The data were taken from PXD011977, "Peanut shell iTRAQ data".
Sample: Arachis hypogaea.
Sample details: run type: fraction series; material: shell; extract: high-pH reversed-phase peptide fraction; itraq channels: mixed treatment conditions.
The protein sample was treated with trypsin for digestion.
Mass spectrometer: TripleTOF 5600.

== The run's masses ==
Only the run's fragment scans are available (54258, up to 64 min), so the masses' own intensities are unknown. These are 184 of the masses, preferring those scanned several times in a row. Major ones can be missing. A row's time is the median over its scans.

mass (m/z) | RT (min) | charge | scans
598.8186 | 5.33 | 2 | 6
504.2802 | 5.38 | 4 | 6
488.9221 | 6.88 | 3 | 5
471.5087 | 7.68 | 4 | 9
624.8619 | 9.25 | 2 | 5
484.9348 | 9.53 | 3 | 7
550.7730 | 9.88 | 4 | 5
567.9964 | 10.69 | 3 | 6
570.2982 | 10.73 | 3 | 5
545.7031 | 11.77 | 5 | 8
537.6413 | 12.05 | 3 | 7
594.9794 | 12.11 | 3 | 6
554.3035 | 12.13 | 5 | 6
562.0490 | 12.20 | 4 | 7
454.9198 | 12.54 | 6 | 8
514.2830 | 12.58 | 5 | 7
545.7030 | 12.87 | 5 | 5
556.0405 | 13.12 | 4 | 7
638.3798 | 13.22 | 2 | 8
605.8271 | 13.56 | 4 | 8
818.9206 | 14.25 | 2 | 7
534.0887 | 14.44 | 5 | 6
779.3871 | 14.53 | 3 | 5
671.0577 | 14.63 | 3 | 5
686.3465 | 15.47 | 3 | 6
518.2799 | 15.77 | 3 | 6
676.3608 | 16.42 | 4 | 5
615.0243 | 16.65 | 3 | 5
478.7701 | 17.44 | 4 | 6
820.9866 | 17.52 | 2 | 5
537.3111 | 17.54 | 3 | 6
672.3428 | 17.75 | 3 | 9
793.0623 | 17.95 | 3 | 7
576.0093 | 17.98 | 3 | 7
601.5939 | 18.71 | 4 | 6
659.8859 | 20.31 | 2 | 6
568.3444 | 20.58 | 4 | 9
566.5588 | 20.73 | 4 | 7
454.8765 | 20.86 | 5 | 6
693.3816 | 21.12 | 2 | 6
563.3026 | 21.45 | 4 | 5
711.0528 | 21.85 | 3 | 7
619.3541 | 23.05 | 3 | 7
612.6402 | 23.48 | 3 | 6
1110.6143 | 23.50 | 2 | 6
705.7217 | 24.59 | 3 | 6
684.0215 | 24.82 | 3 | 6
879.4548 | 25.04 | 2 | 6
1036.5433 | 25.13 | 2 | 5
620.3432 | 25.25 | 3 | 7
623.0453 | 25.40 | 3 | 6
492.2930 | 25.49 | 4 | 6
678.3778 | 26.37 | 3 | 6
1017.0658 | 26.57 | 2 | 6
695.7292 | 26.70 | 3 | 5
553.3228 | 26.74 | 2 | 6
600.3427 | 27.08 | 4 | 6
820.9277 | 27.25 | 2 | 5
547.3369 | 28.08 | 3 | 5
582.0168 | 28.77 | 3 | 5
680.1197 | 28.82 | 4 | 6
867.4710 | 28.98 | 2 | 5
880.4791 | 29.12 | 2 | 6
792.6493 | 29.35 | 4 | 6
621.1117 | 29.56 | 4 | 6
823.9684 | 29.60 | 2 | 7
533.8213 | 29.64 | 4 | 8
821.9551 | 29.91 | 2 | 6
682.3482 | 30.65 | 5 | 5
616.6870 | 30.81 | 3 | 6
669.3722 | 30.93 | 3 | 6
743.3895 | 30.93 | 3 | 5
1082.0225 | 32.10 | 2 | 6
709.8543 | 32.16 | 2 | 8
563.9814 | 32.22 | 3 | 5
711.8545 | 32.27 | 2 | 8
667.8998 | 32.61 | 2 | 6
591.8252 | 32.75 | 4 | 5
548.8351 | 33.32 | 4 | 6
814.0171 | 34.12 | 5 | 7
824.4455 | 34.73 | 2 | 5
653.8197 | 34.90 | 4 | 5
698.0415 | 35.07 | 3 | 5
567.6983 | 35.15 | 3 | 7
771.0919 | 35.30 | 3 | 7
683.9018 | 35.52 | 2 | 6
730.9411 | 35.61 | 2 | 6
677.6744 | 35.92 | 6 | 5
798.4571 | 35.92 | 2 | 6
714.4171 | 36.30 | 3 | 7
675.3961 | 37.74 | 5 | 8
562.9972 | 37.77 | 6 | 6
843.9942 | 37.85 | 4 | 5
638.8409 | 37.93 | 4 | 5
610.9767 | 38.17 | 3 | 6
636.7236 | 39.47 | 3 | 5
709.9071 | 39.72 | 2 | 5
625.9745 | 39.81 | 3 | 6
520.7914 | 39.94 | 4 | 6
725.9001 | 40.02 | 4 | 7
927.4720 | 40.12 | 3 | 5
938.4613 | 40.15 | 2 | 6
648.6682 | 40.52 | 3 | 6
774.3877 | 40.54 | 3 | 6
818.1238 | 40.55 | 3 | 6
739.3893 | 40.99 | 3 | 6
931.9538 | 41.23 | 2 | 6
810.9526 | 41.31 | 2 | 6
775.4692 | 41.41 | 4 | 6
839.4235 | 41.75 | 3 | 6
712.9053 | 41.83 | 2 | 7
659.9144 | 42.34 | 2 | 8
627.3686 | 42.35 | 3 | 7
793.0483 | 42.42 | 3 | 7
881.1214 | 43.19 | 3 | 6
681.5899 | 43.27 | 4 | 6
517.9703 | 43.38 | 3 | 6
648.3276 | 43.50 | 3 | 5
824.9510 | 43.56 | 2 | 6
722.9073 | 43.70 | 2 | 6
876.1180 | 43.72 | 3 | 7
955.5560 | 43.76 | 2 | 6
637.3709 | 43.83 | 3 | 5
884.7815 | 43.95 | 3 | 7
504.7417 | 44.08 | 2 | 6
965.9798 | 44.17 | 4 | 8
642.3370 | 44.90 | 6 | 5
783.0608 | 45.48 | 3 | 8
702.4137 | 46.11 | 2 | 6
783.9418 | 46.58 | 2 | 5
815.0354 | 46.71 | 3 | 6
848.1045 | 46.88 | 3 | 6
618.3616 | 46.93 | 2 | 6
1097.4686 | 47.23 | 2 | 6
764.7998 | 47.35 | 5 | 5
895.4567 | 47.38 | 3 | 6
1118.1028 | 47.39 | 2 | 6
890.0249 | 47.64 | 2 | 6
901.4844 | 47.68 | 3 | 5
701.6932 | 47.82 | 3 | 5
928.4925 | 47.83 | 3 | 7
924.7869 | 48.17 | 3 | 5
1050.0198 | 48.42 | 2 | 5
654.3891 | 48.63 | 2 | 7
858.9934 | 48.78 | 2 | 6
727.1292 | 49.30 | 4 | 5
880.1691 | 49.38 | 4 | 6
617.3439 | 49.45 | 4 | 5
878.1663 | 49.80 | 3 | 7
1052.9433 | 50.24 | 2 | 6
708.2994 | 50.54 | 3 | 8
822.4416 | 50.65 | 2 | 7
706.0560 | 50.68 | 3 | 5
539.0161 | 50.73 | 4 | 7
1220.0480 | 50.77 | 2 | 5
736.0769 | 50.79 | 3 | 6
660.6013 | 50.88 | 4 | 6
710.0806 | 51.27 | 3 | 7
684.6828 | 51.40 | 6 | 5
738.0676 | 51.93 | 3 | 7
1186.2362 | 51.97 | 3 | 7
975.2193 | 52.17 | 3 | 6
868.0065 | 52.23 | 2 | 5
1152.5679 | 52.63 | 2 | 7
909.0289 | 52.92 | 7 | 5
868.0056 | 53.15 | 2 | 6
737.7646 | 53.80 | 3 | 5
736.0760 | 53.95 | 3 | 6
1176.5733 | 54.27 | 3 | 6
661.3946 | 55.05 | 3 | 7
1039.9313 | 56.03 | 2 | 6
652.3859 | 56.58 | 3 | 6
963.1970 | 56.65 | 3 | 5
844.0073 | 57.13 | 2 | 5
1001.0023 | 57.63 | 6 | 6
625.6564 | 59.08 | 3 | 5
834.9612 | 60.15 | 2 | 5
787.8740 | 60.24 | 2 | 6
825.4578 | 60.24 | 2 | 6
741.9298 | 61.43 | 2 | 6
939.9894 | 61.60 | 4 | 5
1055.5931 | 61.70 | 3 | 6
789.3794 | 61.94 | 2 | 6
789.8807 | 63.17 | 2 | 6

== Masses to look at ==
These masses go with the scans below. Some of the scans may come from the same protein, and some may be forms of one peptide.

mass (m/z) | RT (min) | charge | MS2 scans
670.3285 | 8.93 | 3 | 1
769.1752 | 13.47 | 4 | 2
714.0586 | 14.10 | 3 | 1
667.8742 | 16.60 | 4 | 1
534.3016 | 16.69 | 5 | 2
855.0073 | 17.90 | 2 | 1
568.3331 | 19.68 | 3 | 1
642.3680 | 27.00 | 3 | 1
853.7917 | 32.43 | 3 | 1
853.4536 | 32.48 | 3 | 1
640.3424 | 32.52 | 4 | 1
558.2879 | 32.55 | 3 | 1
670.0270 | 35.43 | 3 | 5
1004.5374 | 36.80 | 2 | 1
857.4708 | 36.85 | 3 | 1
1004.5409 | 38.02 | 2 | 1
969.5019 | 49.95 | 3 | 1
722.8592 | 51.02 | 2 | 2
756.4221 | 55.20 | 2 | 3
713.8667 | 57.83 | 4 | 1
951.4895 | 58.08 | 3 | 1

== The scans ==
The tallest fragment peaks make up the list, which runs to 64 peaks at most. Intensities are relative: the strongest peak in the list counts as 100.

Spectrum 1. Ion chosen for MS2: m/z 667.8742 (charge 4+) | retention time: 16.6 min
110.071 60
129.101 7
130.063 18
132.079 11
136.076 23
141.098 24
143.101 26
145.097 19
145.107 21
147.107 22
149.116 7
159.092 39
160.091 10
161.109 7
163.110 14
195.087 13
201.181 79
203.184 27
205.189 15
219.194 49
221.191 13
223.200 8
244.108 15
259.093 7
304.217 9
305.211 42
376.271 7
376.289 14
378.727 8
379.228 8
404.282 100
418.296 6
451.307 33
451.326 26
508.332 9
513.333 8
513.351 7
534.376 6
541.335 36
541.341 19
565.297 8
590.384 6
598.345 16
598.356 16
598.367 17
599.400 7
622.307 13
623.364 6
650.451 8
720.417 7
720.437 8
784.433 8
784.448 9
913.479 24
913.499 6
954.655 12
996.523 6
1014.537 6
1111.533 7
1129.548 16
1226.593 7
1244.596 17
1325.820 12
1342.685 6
Peptide matches:
1. [iTRAQ8plex]-VHGWETDNVEEIAK[iTRAQ8plex]K[iTRAQ8plex] isolated at M+1 (confidence 95%)
2. [iTRAQ8plex]-VHGWETDN[Deamidated]VEEIAK[iTRAQ8plex]K[iTRAQ8plex] (confidence 5%)
A deamidated peptide is hard to tell from a heavier isotope of the unmodified one.
From: Adenosine kinase (Ahy_A02g005504, A0A445E7D6)
Fragment annotation, assuming the first: 110.071 is immonium H; 159.092 is immonium W; 305.211 is tag ion; 376.289 is a1+; 404.282 is b1+; 451.326 is y1+; 513.351 is a2+; 534.376 is y4++; 541.341 is b2+; 590.384 is y5-NH3++; 598.356 is b3+; 622.307 is b8++; 784.448 is b4+; 913.479 is b5+; 954.655 is y3+; 996.523 is b6-H2O+; 1014.537 is b6+; 1111.533 is b7-H2O+; 1129.548 is b7+; 1226.593 is b8-NH3+; 1325.820 is y6+; 1342.685 is b9+

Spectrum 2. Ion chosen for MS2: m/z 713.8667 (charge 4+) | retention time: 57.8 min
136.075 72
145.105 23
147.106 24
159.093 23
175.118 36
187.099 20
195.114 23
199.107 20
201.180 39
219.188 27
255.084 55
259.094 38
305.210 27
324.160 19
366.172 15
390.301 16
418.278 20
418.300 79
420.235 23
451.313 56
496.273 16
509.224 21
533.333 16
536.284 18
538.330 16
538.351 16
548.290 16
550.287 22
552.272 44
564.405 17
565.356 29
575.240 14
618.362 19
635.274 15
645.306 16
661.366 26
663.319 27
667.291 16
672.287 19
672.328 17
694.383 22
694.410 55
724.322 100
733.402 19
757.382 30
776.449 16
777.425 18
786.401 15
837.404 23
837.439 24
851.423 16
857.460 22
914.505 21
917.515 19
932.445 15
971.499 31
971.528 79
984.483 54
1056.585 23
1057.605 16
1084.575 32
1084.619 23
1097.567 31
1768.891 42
Peptide matches:
1. [iTRAQ8plex]-LFEYGGLPPEANYLFLGDYVDR (confidence 99%)
From: Serine/threonine-protein phosphatase (DS421_19g654240, A0A6B9V7B2)
Fragment annotation: 136.075 is immonium Y; 175.118 is y1+; 195.114 is y3++; 390.301 is a1+; 418.300 is b1+; 552.272 is y4+; 565.356 is b2+; 694.410 is b3+; 724.322 is y6+; 837.404 is y7+; 857.460 is b4+; 914.505 is b5+; 971.528 is b6+; 984.483 is y8+; 1084.619 is b7+; 1097.567 is y9+

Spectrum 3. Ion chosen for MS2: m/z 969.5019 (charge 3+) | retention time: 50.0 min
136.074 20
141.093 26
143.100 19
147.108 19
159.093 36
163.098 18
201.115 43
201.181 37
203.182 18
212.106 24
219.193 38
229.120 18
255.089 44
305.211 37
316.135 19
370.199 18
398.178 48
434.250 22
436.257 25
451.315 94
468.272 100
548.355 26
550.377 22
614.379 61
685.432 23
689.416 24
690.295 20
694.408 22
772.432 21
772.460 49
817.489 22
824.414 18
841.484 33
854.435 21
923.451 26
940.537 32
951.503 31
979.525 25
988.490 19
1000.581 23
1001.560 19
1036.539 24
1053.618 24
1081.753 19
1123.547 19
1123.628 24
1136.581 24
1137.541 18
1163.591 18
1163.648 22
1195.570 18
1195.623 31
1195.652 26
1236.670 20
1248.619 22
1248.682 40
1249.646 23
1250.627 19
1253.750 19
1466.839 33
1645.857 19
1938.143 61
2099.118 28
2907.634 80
Peptide matches:
1. [iTRAQ8plex]-YPMASSLSILDTC[Carbamidomethyl]YDLSAYK[iTRAQ8plex] (confidence 90%)
From: Peptidase A1 domain-containing protein (Ahy_A01g004687, A0A445EWU3)
Fragment annotation: 136.074 is immonium Y; 305.211 is tag ion; 451.315 is y1+; 468.272 is b1+; 614.379 is y2+; 685.432 is y3+; 772.460 is y4+; 854.435 is b5+; 923.451 is b6-H2O+; 1000.581 is y6+; 1036.539 is b7-H2O+; 1236.670 is b9-H2O+

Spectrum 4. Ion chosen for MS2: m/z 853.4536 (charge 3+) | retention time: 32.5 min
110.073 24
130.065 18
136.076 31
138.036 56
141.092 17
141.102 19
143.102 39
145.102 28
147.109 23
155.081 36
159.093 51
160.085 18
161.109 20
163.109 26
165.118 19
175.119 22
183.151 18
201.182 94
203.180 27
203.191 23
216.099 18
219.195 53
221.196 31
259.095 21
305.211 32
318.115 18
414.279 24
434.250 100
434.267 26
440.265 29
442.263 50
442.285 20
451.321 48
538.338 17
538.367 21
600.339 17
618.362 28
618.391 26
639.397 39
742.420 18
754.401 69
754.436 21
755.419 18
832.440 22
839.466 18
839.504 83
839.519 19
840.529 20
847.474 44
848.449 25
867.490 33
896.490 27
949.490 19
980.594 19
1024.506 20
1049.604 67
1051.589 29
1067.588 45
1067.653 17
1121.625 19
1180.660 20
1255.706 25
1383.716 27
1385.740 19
Peptide matches:
1. [iTRAQ8plex]-ELAYDQWAPIPVSGMRPPAR (confidence 90%)
From: Acyl-CoA-binding domain-containing protein (Ahy_A09g042736, A0A445BGM0)
Fragment annotation: 136.076 is immonium Y; 159.093 is immonium W; 175.119 is y1+; 305.211 is tag ion; 434.250 is b1+; 440.265 is y4+; 1024.506 is b6+; 1067.588 is y10+; 1180.660 is y11+

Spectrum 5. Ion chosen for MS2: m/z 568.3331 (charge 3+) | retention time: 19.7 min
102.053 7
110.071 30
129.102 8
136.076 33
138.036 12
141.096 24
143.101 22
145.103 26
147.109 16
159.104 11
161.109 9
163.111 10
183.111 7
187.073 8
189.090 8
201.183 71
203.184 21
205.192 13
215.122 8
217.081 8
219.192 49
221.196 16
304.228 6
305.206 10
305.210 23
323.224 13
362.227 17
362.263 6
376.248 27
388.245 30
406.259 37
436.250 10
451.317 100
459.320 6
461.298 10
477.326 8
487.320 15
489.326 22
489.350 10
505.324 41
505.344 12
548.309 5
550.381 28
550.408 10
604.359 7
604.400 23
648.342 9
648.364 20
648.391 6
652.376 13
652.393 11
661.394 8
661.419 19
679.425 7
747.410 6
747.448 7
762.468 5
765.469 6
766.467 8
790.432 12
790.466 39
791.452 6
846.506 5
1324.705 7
Peptide matches:
1. [iTRAQ8plex]-TVVGEFSEVK[iTRAQ8plex] (confidence 99%)
From: PPIase cyclophilin-type domain-containing protein (Ahy_B05g077764, A0A444Z5H2)
Fragment annotation: 305.210 is tag ion; 406.259 is b1+; 451.317 is y1+; 477.326 is a2+; 487.320 is b2-H2O+; 505.324 is b2+; 550.381 is y2+; 604.400 is b3+; 661.419 is b4+; 679.425 is y3+; 762.468 is a5+; 766.467 is y4+; 790.466 is b5+

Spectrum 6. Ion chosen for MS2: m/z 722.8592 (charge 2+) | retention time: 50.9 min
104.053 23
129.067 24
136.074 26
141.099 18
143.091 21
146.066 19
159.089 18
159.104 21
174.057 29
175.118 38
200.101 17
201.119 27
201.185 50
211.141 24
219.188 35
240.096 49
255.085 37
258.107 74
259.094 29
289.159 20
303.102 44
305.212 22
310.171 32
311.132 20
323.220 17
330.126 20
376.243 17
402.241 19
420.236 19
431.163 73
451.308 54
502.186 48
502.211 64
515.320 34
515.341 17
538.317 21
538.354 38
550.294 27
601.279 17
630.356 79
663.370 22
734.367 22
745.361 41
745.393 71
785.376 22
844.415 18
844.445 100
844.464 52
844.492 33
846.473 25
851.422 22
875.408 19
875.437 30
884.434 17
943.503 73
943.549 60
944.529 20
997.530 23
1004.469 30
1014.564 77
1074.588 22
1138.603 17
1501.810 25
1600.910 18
Peptide matches:
1. [Acetyl]-MEQAVVDDIINR (confidence 99%)
From: Serine/threonine-protein phosphatase (DS421_19g654240, A0A6B9V7B2)
Fragment annotation: 104.053 is immonium M; 146.066 is a1+; 174.057 is b1+; 175.118 is y1+; 289.159 is y2+; 303.102 is b2+; 330.126 is internal VDD; 402.241 is y3+; 431.163 is b3+; 502.186 is b4+; 515.320 is y4+; 630.356 is y5+; 745.393 is y6+; 844.445 is y7+; 943.503 is y8+; 997.530 is y9-NH3+; 1014.564 is y9+

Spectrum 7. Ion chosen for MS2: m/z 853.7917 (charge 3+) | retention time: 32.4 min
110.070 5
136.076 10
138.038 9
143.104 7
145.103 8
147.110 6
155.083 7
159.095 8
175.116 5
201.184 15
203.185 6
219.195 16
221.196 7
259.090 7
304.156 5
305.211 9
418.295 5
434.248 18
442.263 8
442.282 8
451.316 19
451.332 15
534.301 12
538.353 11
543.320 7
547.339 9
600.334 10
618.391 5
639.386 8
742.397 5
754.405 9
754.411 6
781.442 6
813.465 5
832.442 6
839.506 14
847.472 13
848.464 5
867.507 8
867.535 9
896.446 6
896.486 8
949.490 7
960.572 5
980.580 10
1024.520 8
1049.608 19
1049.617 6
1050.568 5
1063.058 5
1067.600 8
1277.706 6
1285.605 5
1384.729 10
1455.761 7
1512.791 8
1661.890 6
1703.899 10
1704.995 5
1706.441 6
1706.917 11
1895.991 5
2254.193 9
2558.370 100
Peptide matches:
1. [iTRAQ8plex]-ELAYDQWAPIPVSGMRPPAR isolated at M+1 (confidence 70%)
2. another sequence or form (confidence 30%)
From: Acyl-CoA-binding domain-containing protein (Ahy_A09g042736, A0A445BGM0), if the peptide is right
Fragment annotation: 136.076 is immonium Y; 175.116 is y1+; 305.211 is tag ion; 434.248 is b1+; 534.301 is y10++; 547.339 is b2+; 781.442 is b4+; 1024.520 is b6+; 1050.568 is y10-NH3+; 1063.058 is y19++; 1277.706 is y12+

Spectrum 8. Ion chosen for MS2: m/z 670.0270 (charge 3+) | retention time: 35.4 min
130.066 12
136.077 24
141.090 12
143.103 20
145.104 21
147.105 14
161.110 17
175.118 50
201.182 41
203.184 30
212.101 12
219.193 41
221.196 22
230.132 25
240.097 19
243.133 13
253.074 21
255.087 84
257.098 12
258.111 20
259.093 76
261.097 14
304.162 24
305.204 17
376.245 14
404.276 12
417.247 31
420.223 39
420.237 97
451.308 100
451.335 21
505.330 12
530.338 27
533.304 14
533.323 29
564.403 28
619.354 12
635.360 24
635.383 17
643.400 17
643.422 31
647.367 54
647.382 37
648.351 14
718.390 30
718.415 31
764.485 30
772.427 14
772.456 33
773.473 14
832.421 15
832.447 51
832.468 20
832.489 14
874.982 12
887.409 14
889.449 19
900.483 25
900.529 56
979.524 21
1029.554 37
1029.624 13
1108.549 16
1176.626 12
Peptide matches:
1. [iTRAQ8plex]-DINANFEQELLIER (confidence 99%)
From: SLH domain-containing protein (Ahy_B05g073956, A0A444YXI4)
Fragment annotation: 175.118 is y1+; 304.162 is y2+; 417.247 is y3+; 420.237 is b1+; 505.330 is a2+; 530.338 is y4+; 533.323 is b2+; 643.422 is y5+; 647.367 is b3+; 718.415 is b4+; 772.456 is y6+; 832.447 is b5+; 900.529 is y7+; 979.524 is b6+; 1029.554 is y8+; 1108.549 is b7+; 1176.626 is y9+

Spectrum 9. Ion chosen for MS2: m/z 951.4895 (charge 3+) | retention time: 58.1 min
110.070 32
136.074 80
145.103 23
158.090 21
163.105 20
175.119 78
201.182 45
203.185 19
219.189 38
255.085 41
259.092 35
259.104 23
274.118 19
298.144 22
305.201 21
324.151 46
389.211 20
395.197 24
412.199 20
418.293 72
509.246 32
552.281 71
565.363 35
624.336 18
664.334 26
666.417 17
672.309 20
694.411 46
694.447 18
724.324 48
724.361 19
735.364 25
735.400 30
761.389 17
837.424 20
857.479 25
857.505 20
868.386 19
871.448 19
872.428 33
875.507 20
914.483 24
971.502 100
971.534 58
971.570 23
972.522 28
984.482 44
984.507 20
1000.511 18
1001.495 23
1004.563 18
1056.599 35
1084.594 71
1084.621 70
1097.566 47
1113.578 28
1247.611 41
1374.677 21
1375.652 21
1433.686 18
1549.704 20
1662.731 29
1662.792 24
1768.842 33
The same neutral mass as scan 2, at another charge and at about the same time. Shared peaks include scan 2's b2+, b3+, b4+, y1+, y4+, y6+, y8+ and y9+.
Peptide matches:
1. [iTRAQ8plex]-LFEYGGLPPEANYLFLGDYVDR (confidence 99%)
From: Serine/threonine-protein phosphatase (DS421_19g654240, A0A6B9V7B2)
Fragment annotation: 136.074 is immonium Y; 158.090 is y1-NH3+; 175.119 is y1+; 389.211 is y3+; 418.293 is b1+; 552.281 is y4+; 565.363 is b2+; 666.417 is a3+; 694.411 is b3+; 724.324 is y6+; 837.424 is y7+; 857.479 is b4+; 914.483 is b5+; 971.502 is b6+; 984.482 is y8+; 1056.599 is a7+; 1084.594 is b7+; 1097.566 is y9+; 1374.677 is y11+; 1768.842 is y15+

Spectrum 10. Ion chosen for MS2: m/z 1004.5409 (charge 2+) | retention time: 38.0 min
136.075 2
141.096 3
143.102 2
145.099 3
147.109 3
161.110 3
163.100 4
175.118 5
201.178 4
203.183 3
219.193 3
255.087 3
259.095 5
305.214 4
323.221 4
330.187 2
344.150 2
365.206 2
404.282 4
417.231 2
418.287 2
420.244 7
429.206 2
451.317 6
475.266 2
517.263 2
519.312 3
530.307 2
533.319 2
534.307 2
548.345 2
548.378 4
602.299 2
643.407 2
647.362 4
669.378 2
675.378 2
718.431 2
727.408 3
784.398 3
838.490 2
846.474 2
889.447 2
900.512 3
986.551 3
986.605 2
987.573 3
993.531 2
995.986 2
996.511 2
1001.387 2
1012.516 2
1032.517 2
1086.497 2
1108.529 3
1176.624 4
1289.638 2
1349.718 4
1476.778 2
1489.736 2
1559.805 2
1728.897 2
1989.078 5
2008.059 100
The same neutral mass as scan 8, at another charge, but 3 min later. Recurring here: that scan's b1+, b2+, b3+, y1+, y5+, y7+ and y9+.
Peptide matches:
1. [iTRAQ8plex]-DINANFEQELLIER (confidence 90%)
From: SLH domain-containing protein (Ahy_B05g073956, A0A444YXI4)
Fragment annotation: 175.118 is y1+; 305.214 is tag ion; 420.244 is b1+; 533.319 is b2+; 643.407 is y5+; 647.362 is b3+; 900.512 is y7+; 1012.516 is y8-NH3+; 1176.624 is y9+; 2008.059 is precursor+

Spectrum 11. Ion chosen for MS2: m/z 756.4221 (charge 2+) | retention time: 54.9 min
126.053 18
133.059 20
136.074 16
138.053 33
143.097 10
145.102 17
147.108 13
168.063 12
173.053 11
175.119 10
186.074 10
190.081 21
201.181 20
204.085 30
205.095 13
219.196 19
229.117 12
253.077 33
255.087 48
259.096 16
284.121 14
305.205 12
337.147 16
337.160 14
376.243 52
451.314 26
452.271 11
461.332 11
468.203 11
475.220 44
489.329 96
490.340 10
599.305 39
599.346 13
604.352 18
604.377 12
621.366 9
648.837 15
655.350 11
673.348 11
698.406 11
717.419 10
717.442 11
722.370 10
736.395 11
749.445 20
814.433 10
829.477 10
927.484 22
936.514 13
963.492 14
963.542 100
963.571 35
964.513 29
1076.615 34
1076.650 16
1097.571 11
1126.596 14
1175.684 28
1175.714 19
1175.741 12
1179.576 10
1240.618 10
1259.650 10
Peptide matches:
1. [iTRAQ8plex]-ALPYVDIVFGN (confidence 99%)
From: Adenosine kinase (Ahy_A02g005504, A0A445E7D6)
Fragment annotation: 133.059 is y1+; 136.074 is immonium Y; 173.053 is y2-NH3+; 190.081 is y2+; 337.147 is y3+; 376.243 is b1+; 461.332 is a2+; 489.329 is b2+; 749.445 is b4+; 963.542 is b6+; 1076.615 is b7+; 1175.684 is b8+

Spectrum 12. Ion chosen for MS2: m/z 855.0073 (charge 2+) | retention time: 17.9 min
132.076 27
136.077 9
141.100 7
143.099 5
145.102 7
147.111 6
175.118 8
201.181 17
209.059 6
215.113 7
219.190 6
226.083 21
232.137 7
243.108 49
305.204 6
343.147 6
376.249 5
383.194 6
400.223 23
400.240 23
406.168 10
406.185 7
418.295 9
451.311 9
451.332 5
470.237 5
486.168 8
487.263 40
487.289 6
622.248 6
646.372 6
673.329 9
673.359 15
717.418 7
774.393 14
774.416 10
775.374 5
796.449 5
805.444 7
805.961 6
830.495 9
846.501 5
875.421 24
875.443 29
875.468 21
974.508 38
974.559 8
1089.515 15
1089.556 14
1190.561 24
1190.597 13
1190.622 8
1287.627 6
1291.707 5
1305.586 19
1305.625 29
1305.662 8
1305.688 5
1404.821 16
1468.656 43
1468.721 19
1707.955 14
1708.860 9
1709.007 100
Peptide matches:
1. [iTRAQ8plex]-LNNAILAEDK[iTRAQ8plex] (confidence 90%)
From: Adenosine kinase (Ahy_A02g005504, A0A445E7D6)
Fragment annotation: 418.295 is b1+; 451.311 is y1+; 646.372 is b3+; 717.418 is b4+; 830.495 is b5+; 846.501 is precursor-NH3++; 974.559 is y6-H2O+; 1291.707 is y9+

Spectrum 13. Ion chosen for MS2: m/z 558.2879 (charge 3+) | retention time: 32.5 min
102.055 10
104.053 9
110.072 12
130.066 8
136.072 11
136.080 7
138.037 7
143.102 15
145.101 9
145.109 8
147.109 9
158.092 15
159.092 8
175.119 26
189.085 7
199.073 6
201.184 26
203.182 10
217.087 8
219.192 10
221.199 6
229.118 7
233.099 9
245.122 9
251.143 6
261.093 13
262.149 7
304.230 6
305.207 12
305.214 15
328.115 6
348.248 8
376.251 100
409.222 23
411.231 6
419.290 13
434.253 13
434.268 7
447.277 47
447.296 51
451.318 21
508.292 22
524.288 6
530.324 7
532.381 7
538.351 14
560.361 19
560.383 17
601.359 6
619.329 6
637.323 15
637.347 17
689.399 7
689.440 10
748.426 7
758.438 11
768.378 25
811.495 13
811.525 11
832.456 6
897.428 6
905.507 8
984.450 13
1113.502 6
Peptide matches:
1. [iTRAQ8plex]-AAIESEMEVFSR (confidence 99%)
From: SLH domain-containing protein (Ahy_B05g073956, A0A444YXI4)
Fragment annotation: 102.055 is immonium E; 104.053 is immonium M; 158.092 is y1-NH3+; 175.119 is y1+; 229.118 is internal EV; 233.099 is internal EM-CO; 245.122 is y2-NH3+; 261.093 is internal EM; 262.149 is y2+; 305.214 is tag ion; 348.248 is a1+; 376.251 is b1+; 409.222 is y3+; 419.290 is a2+; 447.296 is b2+; 508.292 is y4+; 532.381 is a3+; 560.361 is b3+; 619.329 is y5-H2O+; 637.323 is y5+; 758.438 is b5-H2O+; 768.378 is y6+; 897.428 is y7+; 905.507 is b6+; 984.450 is y8+; 1113.502 is y9+

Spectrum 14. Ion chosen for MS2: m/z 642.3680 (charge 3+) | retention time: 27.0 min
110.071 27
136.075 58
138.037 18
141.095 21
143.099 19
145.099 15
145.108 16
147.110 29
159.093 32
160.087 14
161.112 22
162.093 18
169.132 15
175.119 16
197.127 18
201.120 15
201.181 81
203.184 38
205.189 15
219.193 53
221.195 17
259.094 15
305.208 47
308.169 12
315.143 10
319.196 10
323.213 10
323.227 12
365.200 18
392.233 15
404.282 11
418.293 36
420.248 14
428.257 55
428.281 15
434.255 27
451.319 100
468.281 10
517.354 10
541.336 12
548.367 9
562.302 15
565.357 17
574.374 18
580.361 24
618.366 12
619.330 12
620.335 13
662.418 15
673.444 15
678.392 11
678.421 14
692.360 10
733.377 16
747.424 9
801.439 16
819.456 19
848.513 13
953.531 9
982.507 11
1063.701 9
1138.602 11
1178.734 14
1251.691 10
Peptide matches: unassigned

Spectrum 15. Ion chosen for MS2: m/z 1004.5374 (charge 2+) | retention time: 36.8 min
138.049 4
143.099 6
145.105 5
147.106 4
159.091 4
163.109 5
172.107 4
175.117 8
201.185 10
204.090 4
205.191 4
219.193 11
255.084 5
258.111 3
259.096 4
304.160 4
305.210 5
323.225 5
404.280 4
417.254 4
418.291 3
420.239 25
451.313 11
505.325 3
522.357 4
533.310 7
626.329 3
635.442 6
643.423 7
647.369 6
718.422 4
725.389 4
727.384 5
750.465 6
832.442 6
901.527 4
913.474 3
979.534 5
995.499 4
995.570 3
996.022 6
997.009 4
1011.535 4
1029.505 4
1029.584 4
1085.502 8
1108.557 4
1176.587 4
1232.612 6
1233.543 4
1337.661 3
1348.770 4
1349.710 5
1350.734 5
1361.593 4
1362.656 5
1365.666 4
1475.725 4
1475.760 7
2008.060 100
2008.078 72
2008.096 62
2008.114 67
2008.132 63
The same neutral mass as scan 8, at another charge. Shared peaks include that scan's b3+, b5+, b6+, b7+, y1+, y2+, y3+ and y5+.
Peptide matches:
1. [iTRAQ8plex]-DINANFEQELLIER (confidence 90%)
From: SLH domain-containing protein (Ahy_B05g073956, A0A444YXI4)
Fragment annotation: 175.117 is y1+; 304.160 is y2+; 417.254 is y3+; 420.239 is b1+; 505.325 is a2+; 643.423 is y5+; 647.369 is b3+; 832.442 is b5+; 979.534 is b6+; 996.022 is precursor-NH3++; 1011.535 is y8-H2O+; 1108.557 is b7+; 1337.661 is a9+; 1365.666 is b9+; 1475.760 is y12+; 2008.078 is precursor+

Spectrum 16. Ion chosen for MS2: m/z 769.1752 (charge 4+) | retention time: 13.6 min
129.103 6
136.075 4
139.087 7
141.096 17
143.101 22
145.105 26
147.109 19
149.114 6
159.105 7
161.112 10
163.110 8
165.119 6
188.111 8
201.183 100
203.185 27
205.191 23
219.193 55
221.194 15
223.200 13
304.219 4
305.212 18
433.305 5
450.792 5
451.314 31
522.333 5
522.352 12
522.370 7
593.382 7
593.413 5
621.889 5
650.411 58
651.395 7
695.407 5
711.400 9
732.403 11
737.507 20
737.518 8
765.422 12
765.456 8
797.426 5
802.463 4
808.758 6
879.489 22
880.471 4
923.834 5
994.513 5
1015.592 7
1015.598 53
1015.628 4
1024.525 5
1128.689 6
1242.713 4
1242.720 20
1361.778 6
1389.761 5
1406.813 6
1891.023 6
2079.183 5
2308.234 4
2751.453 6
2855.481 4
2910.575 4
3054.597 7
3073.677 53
Peptide matches:
1. [iTRAQ8plex]-AVRGIVDLNM[Oxidation]GFVC[Carbamidomethyl]QLLQC[Carbamidomethyl]QK[iTRAQ8plex] (confidence 90%)
From: Protein-tyrosine-phosphatase MKP1 (Ahy_B01g055898, A0A445AXG7)
Fragment annotation: 433.305 is y1-H2O+; 450.792 is b6++; 451.314 is y1+; 621.889 is b9++; 695.407 is b10++; 797.426 is b12++; 1015.628 is b7+; 1128.689 is b8+; 1242.720 is b9+; 1361.778 is a10+; 1389.761 is b10+

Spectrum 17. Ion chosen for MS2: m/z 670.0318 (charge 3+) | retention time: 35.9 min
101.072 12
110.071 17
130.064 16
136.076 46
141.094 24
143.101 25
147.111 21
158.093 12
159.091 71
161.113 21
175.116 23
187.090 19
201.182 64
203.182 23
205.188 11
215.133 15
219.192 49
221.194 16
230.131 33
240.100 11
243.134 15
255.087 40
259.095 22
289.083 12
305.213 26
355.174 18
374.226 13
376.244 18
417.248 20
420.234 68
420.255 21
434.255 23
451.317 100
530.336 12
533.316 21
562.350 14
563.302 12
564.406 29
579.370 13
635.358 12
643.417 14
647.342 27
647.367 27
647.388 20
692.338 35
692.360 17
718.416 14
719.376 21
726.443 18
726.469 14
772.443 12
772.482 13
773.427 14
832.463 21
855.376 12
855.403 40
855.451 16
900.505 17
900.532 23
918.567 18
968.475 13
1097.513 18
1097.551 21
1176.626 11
Same neutral mass as scan 10, in a different charge state, but 2 min earlier. The peaks in common include scan 10's b1+, b2+, b3+, y1+, y5+, y7+ and y9+.
Peptide matches:
1. [iTRAQ8plex]-DINANFEQELLIER (confidence 90%)
From: SLH domain-containing protein (Ahy_B05g073956, A0A444YXI4)
Fragment annotation: 101.072 is immonium Q; 158.093 is y1-NH3+; 175.116 is y1+; 305.213 is tag ion; 417.248 is y3+; 420.234 is b1+; 530.336 is y4+; 533.316 is b2+; 643.417 is y5+; 647.367 is b3+; 718.416 is b4+; 772.443 is y6+; 832.463 is b5+; 900.505 is y7+; 1176.626 is y9+

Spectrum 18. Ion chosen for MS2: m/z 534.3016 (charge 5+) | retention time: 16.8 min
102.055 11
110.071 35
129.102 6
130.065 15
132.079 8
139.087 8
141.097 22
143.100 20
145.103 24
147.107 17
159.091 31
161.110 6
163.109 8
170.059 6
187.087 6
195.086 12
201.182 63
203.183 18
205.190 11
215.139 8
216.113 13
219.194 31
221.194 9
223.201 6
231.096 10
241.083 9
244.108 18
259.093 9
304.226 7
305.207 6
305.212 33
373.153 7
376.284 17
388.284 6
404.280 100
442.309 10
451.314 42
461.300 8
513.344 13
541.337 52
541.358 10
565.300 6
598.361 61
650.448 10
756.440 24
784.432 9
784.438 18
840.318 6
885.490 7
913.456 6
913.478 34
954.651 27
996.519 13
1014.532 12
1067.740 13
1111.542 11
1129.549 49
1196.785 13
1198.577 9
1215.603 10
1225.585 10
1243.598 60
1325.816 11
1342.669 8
Peptide matches:
1. [iTRAQ8plex]-VHGWETDNVEEIAK[iTRAQ8plex]K[iTRAQ8plex] (confidence 99%)
From: Adenosine kinase (Ahy_A02g005504, A0A445E7D6)
Fragment annotation: 102.055 is immonium E; 110.071 is immonium H; 159.091 is immonium W; 195.086 is internal HG; 216.113 is internal GW-CO; 231.096 is internal ET; 241.083 is internal EE-H2O; 244.108 is internal GW; 259.093 is internal EE; 305.212 is tag ion; 373.153 is internal GWE; 376.284 is a1+; 404.280 is b1+; 442.309 is y2++; 451.314 is y1+; 513.344 is a2+; 541.337 is b2+; 598.361 is b3+; 756.440 is a4+; 784.438 is b4+; 885.490 is a5+; 913.478 is b5+; 954.651 is y3+; 996.519 is b6-H2O+; 1014.532 is b6+; 1067.740 is y4+; 1111.542 is b7-H2O+; 1129.549 is b7+; 1196.785 is y5+; 1215.603 is a8+; 1225.585 is b8-H2O+; 1243.598 is b8+; 1325.816 is y6+; 1342.669 is b9+

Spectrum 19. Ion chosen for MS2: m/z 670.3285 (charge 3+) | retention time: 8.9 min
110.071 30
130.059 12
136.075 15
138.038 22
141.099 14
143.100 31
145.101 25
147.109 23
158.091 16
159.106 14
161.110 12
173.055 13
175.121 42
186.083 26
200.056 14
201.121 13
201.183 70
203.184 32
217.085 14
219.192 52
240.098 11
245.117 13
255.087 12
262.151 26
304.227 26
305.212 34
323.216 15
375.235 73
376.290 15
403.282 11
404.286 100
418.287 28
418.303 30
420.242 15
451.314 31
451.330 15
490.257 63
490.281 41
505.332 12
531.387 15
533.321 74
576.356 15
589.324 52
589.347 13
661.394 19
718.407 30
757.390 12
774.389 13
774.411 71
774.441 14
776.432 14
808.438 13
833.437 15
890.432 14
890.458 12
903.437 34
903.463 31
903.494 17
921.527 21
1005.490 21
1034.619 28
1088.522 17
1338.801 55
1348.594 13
Peptide matches:
1. [iTRAQ8plex]-VEQGN[Deamidated]GN[Deamidated]TEGQVDISR (confidence 98%)
From: SLH domain-containing protein (Ahy_B05g073956, A0A444YXI4)
Fragment annotation: 158.091 is y1-NH3+; 173.055 is internal GN[Deamidated]; 175.121 is y1+; 217.085 is internal N[Deamidated]T; 262.151 is y2+; 305.212 is tag ion; 375.235 is y3+; 376.290 is a1+; 404.286 is b1+; 490.257 is y4+; 505.332 is a2+; 533.321 is b2+; 589.324 is y5+; 661.394 is b3+; 718.407 is b4+; 757.390 is y7-NH3+; 774.411 is y7+; 833.437 is b5+; 890.458 is b6+; 903.463 is y8+; 1005.490 is b7+; 1088.522 is b8-H2O+; 1348.594 is y13+

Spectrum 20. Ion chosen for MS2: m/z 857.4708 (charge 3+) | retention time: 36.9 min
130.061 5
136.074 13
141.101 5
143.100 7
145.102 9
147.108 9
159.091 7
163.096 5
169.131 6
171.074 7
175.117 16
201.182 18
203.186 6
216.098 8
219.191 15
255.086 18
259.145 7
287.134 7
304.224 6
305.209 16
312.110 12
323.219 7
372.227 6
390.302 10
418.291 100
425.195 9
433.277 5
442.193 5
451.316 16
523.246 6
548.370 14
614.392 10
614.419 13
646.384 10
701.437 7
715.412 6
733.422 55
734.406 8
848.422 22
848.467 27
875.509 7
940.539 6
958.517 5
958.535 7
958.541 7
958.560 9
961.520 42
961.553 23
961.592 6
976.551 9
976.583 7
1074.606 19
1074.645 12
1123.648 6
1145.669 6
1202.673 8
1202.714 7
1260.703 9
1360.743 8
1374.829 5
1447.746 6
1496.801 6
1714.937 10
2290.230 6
Peptide matches:
1. [iTRAQ8plex]-LPVSSSTFSTGGAIIDSGTVITR (confidence 99%)
From: Peptidase A1 domain-containing protein (Ahy_A01g004687, A0A445EWU3)
Fragment annotation: 175.117 is y1+; 216.098 is internal TGG; 259.145 is y2-NH3+; 287.134 is internal TGGA; 305.209 is tag ion; 372.227 is y3-NH3+; 390.302 is a1+; 418.291 is b1+; 614.419 is b3+; 646.384 is y6+; 701.437 is b4+; 715.412 is y7-H2O+; 733.422 is y7+; 875.509 is b6+; 958.560 is b7-H2O+; 961.520 is y9+; 976.551 is b7+; 1074.606 is y10+; 1123.648 is b8+; 1145.669 is y11+; 1202.673 is y12+; 1360.743 is y14+; 1447.746 is y15+; 1496.801 is b13+

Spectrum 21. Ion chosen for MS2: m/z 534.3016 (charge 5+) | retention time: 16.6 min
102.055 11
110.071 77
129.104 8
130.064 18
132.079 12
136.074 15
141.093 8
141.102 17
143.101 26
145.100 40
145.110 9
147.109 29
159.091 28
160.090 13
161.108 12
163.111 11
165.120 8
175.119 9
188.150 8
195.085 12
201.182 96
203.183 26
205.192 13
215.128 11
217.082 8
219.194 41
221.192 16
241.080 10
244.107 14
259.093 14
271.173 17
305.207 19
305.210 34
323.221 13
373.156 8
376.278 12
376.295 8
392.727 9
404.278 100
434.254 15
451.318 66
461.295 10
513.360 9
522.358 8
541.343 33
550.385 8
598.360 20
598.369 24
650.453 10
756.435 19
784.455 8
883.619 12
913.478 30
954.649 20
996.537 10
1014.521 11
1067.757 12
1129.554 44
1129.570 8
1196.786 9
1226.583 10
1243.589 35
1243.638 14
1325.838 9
The same precursor as scan 18 and at about the same time. Shared peaks include scan 18's b6+, b7+, b8+, y1+, y3+, y4+, y5+ and y6+.
Peptide matches:
1. [iTRAQ8plex]-VHGWETDNVEEIAK[iTRAQ8plex]K[iTRAQ8plex] (confidence 99%)
From: Adenosine kinase (Ahy_A02g005504, A0A445E7D6)
Fragment annotation: 102.055 is immonium E; 110.071 is immonium H; 159.091 is immonium W; 217.082 is internal TD; 241.080 is internal EE-H2O; 244.107 is internal GW; 259.093 is internal EE; 271.173 is b2++; 305.210 is tag ion; 392.727 is b4++; 404.278 is b1+; 451.318 is y1+; 541.343 is b2+; 598.360 is b3+; 784.455 is b4+; 883.619 is y2+; 913.478 is b5+; 954.649 is y3+; 996.537 is b6-H2O+; 1014.521 is b6+; 1067.757 is y4+; 1129.554 is b7+; 1196.786 is y5+; 1226.583 is b8-NH3+; 1243.589 is b8+; 1325.838 is y6+

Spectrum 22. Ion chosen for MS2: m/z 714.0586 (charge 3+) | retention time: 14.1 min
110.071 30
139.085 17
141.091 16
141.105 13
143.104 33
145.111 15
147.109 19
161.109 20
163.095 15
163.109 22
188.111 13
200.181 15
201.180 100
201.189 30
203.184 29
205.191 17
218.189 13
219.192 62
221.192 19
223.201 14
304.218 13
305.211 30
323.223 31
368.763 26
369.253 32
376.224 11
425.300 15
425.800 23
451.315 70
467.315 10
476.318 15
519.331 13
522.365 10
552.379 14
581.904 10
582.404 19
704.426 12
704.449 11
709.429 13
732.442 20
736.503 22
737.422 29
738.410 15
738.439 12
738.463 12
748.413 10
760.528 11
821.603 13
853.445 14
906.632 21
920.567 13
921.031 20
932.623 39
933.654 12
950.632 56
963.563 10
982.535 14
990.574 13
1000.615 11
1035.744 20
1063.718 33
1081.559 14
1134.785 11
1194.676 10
Peptide matches: not identified

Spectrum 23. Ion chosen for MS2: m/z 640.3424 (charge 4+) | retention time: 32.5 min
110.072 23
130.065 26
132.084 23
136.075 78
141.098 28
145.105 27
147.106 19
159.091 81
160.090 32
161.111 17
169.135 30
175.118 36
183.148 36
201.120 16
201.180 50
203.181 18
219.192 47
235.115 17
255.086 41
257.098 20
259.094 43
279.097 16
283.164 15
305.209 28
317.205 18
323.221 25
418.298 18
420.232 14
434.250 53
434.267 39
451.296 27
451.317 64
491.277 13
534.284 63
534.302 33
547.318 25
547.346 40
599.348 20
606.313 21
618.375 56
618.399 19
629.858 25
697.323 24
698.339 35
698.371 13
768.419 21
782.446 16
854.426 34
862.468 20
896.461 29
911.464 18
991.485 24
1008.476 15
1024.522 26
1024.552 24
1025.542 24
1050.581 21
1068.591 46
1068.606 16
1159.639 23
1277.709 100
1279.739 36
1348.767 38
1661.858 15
Same neutral mass as scan 4, at another charge and at about the same time. Shared peaks include that scan's b1+, b6+ and y1+.
Peptide matches:
1. [iTRAQ8plex]-ELAYDQWAPIPVSGMRPPAR (confidence 90%)
From: Acyl-CoA-binding domain-containing protein (Ahy_A09g042736, A0A445BGM0)
Fragment annotation: 136.075 is immonium Y; 159.091 is immonium W; 175.118 is y1+; 305.209 is tag ion; 434.250 is b1+; 534.284 is y10++; 618.375 is b3+; 854.426 is y8-NH3+; 896.461 is b5+; 1024.522 is b6+; 1277.709 is y12+

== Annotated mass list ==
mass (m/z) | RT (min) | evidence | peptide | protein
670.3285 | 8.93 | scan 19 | [iTRAQ8plex]-VEQGN[Deamidated]GN[Deamidated]TEGQVDISR | SLH domain-containing protein (A0A444YXI4)
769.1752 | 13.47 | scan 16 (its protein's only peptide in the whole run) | [iTRAQ8plex]-AVRGIVDLNM[Oxidation]GFVC[Carbamidomethyl]QLLQC[Carbamidomethyl]QK[iTRAQ8plex] | Protein-tyrosine-phosphatase MKP1 (A0A445AXG7) (rests on one peptide)
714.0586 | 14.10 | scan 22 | unknown | -
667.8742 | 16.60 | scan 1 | [iTRAQ8plex]-VHGWETDNVEEIAK[iTRAQ8plex]K[iTRAQ8plex] isolated at M+1 | Adenosine kinase (A0A445E7D6)
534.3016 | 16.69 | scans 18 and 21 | [iTRAQ8plex]-VHGWETDNVEEIAK[iTRAQ8plex]K[iTRAQ8plex] | Adenosine kinase (A0A445E7D6)
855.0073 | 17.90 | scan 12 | [iTRAQ8plex]-LNNAILAEDK[iTRAQ8plex] | Adenosine kinase (A0A445E7D6)
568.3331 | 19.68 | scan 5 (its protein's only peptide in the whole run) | [iTRAQ8plex]-TVVGEFSEVK[iTRAQ8plex] | PPIase cyclophilin-type domain-containing protein (A0A444Z5H2) (rests on one peptide)
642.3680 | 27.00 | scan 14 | unknown | -
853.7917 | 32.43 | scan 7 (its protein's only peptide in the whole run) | [iTRAQ8plex]-ELAYDQWAPIPVSGMRPPAR isolated at M+1 (uncertain) | Acyl-CoA-binding domain-containing protein (A0A445BGM0), if the peptide is right (rests on one peptide)
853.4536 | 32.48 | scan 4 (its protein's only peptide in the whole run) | [iTRAQ8plex]-ELAYDQWAPIPVSGMRPPAR | Acyl-CoA-binding domain-containing protein (A0A445BGM0) (rests on one peptide)
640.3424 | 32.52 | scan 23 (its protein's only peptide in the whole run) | [iTRAQ8plex]-ELAYDQWAPIPVSGMRPPAR | Acyl-CoA-binding domain-containing protein (A0A445BGM0) (rests on one peptide)
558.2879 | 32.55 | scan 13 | [iTRAQ8plex]-AAIESEMEVFSR | SLH domain-containing protein (A0A444YXI4)
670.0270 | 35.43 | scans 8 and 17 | [iTRAQ8plex]-DINANFEQELLIER | SLH domain-containing protein (A0A444YXI4)
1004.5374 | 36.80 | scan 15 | [iTRAQ8plex]-DINANFEQELLIER | SLH domain-containing protein (A0A444YXI4)
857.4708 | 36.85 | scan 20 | [iTRAQ8plex]-LPVSSSTFSTGGAIIDSGTVITR | Peptidase A1 domain-containing protein (A0A445EWU3)
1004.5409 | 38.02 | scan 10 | [iTRAQ8plex]-DINANFEQELLIER | SLH domain-containing protein (A0A444YXI4)
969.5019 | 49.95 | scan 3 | [iTRAQ8plex]-YPMASSLSILDTC[Carbamidomethyl]YDLSAYK[iTRAQ8plex] | Peptidase A1 domain-containing protein (A0A445EWU3)
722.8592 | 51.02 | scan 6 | [Acetyl]-MEQAVVDDIINR | Serine/threonine-protein phosphatase (A0A6B9V7B2)
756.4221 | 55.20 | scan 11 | [iTRAQ8plex]-ALPYVDIVFGN | Adenosine kinase (A0A445E7D6)
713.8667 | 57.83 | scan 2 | [iTRAQ8plex]-LFEYGGLPPEANYLFLGDYVDR | Serine/threonine-protein phosphatase (A0A6B9V7B2)
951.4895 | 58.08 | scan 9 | [iTRAQ8plex]-LFEYGGLPPEANYLFLGDYVDR | Serine/threonine-protein phosphatase (A0A6B9V7B2)

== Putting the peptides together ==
- Scans 1, 11, 12, 18 and 21: 3 peptides of Adenosine kinase (Ahy_A02g005504, A0A445E7D6). These scans cover residues 36-45, 212-222 and 232-246 of its 343 residues.
- Scans 2, 6 and 9: 2 peptides of Serine/threonine-protein phosphatase (DS421_19g654240, A0A6B9V7B2). These scans cover residues 1-12 and 71-92 of its 325 residues.
- Scans 3 and 20: 2 peptides of Peptidase A1 domain-containing protein (Ahy_A01g004687, A0A445EWU3). These scans cover residues 351-373 and 393-412 of its 488 residues.
- Scans 8, 10, 13, 15, 17 and 19: 3 peptides of SLH domain-containing protein (Ahy_B05g073956, A0A444YXI4). These scans cover residues 155-170, 668-681 and 717-728 of its 950 residues.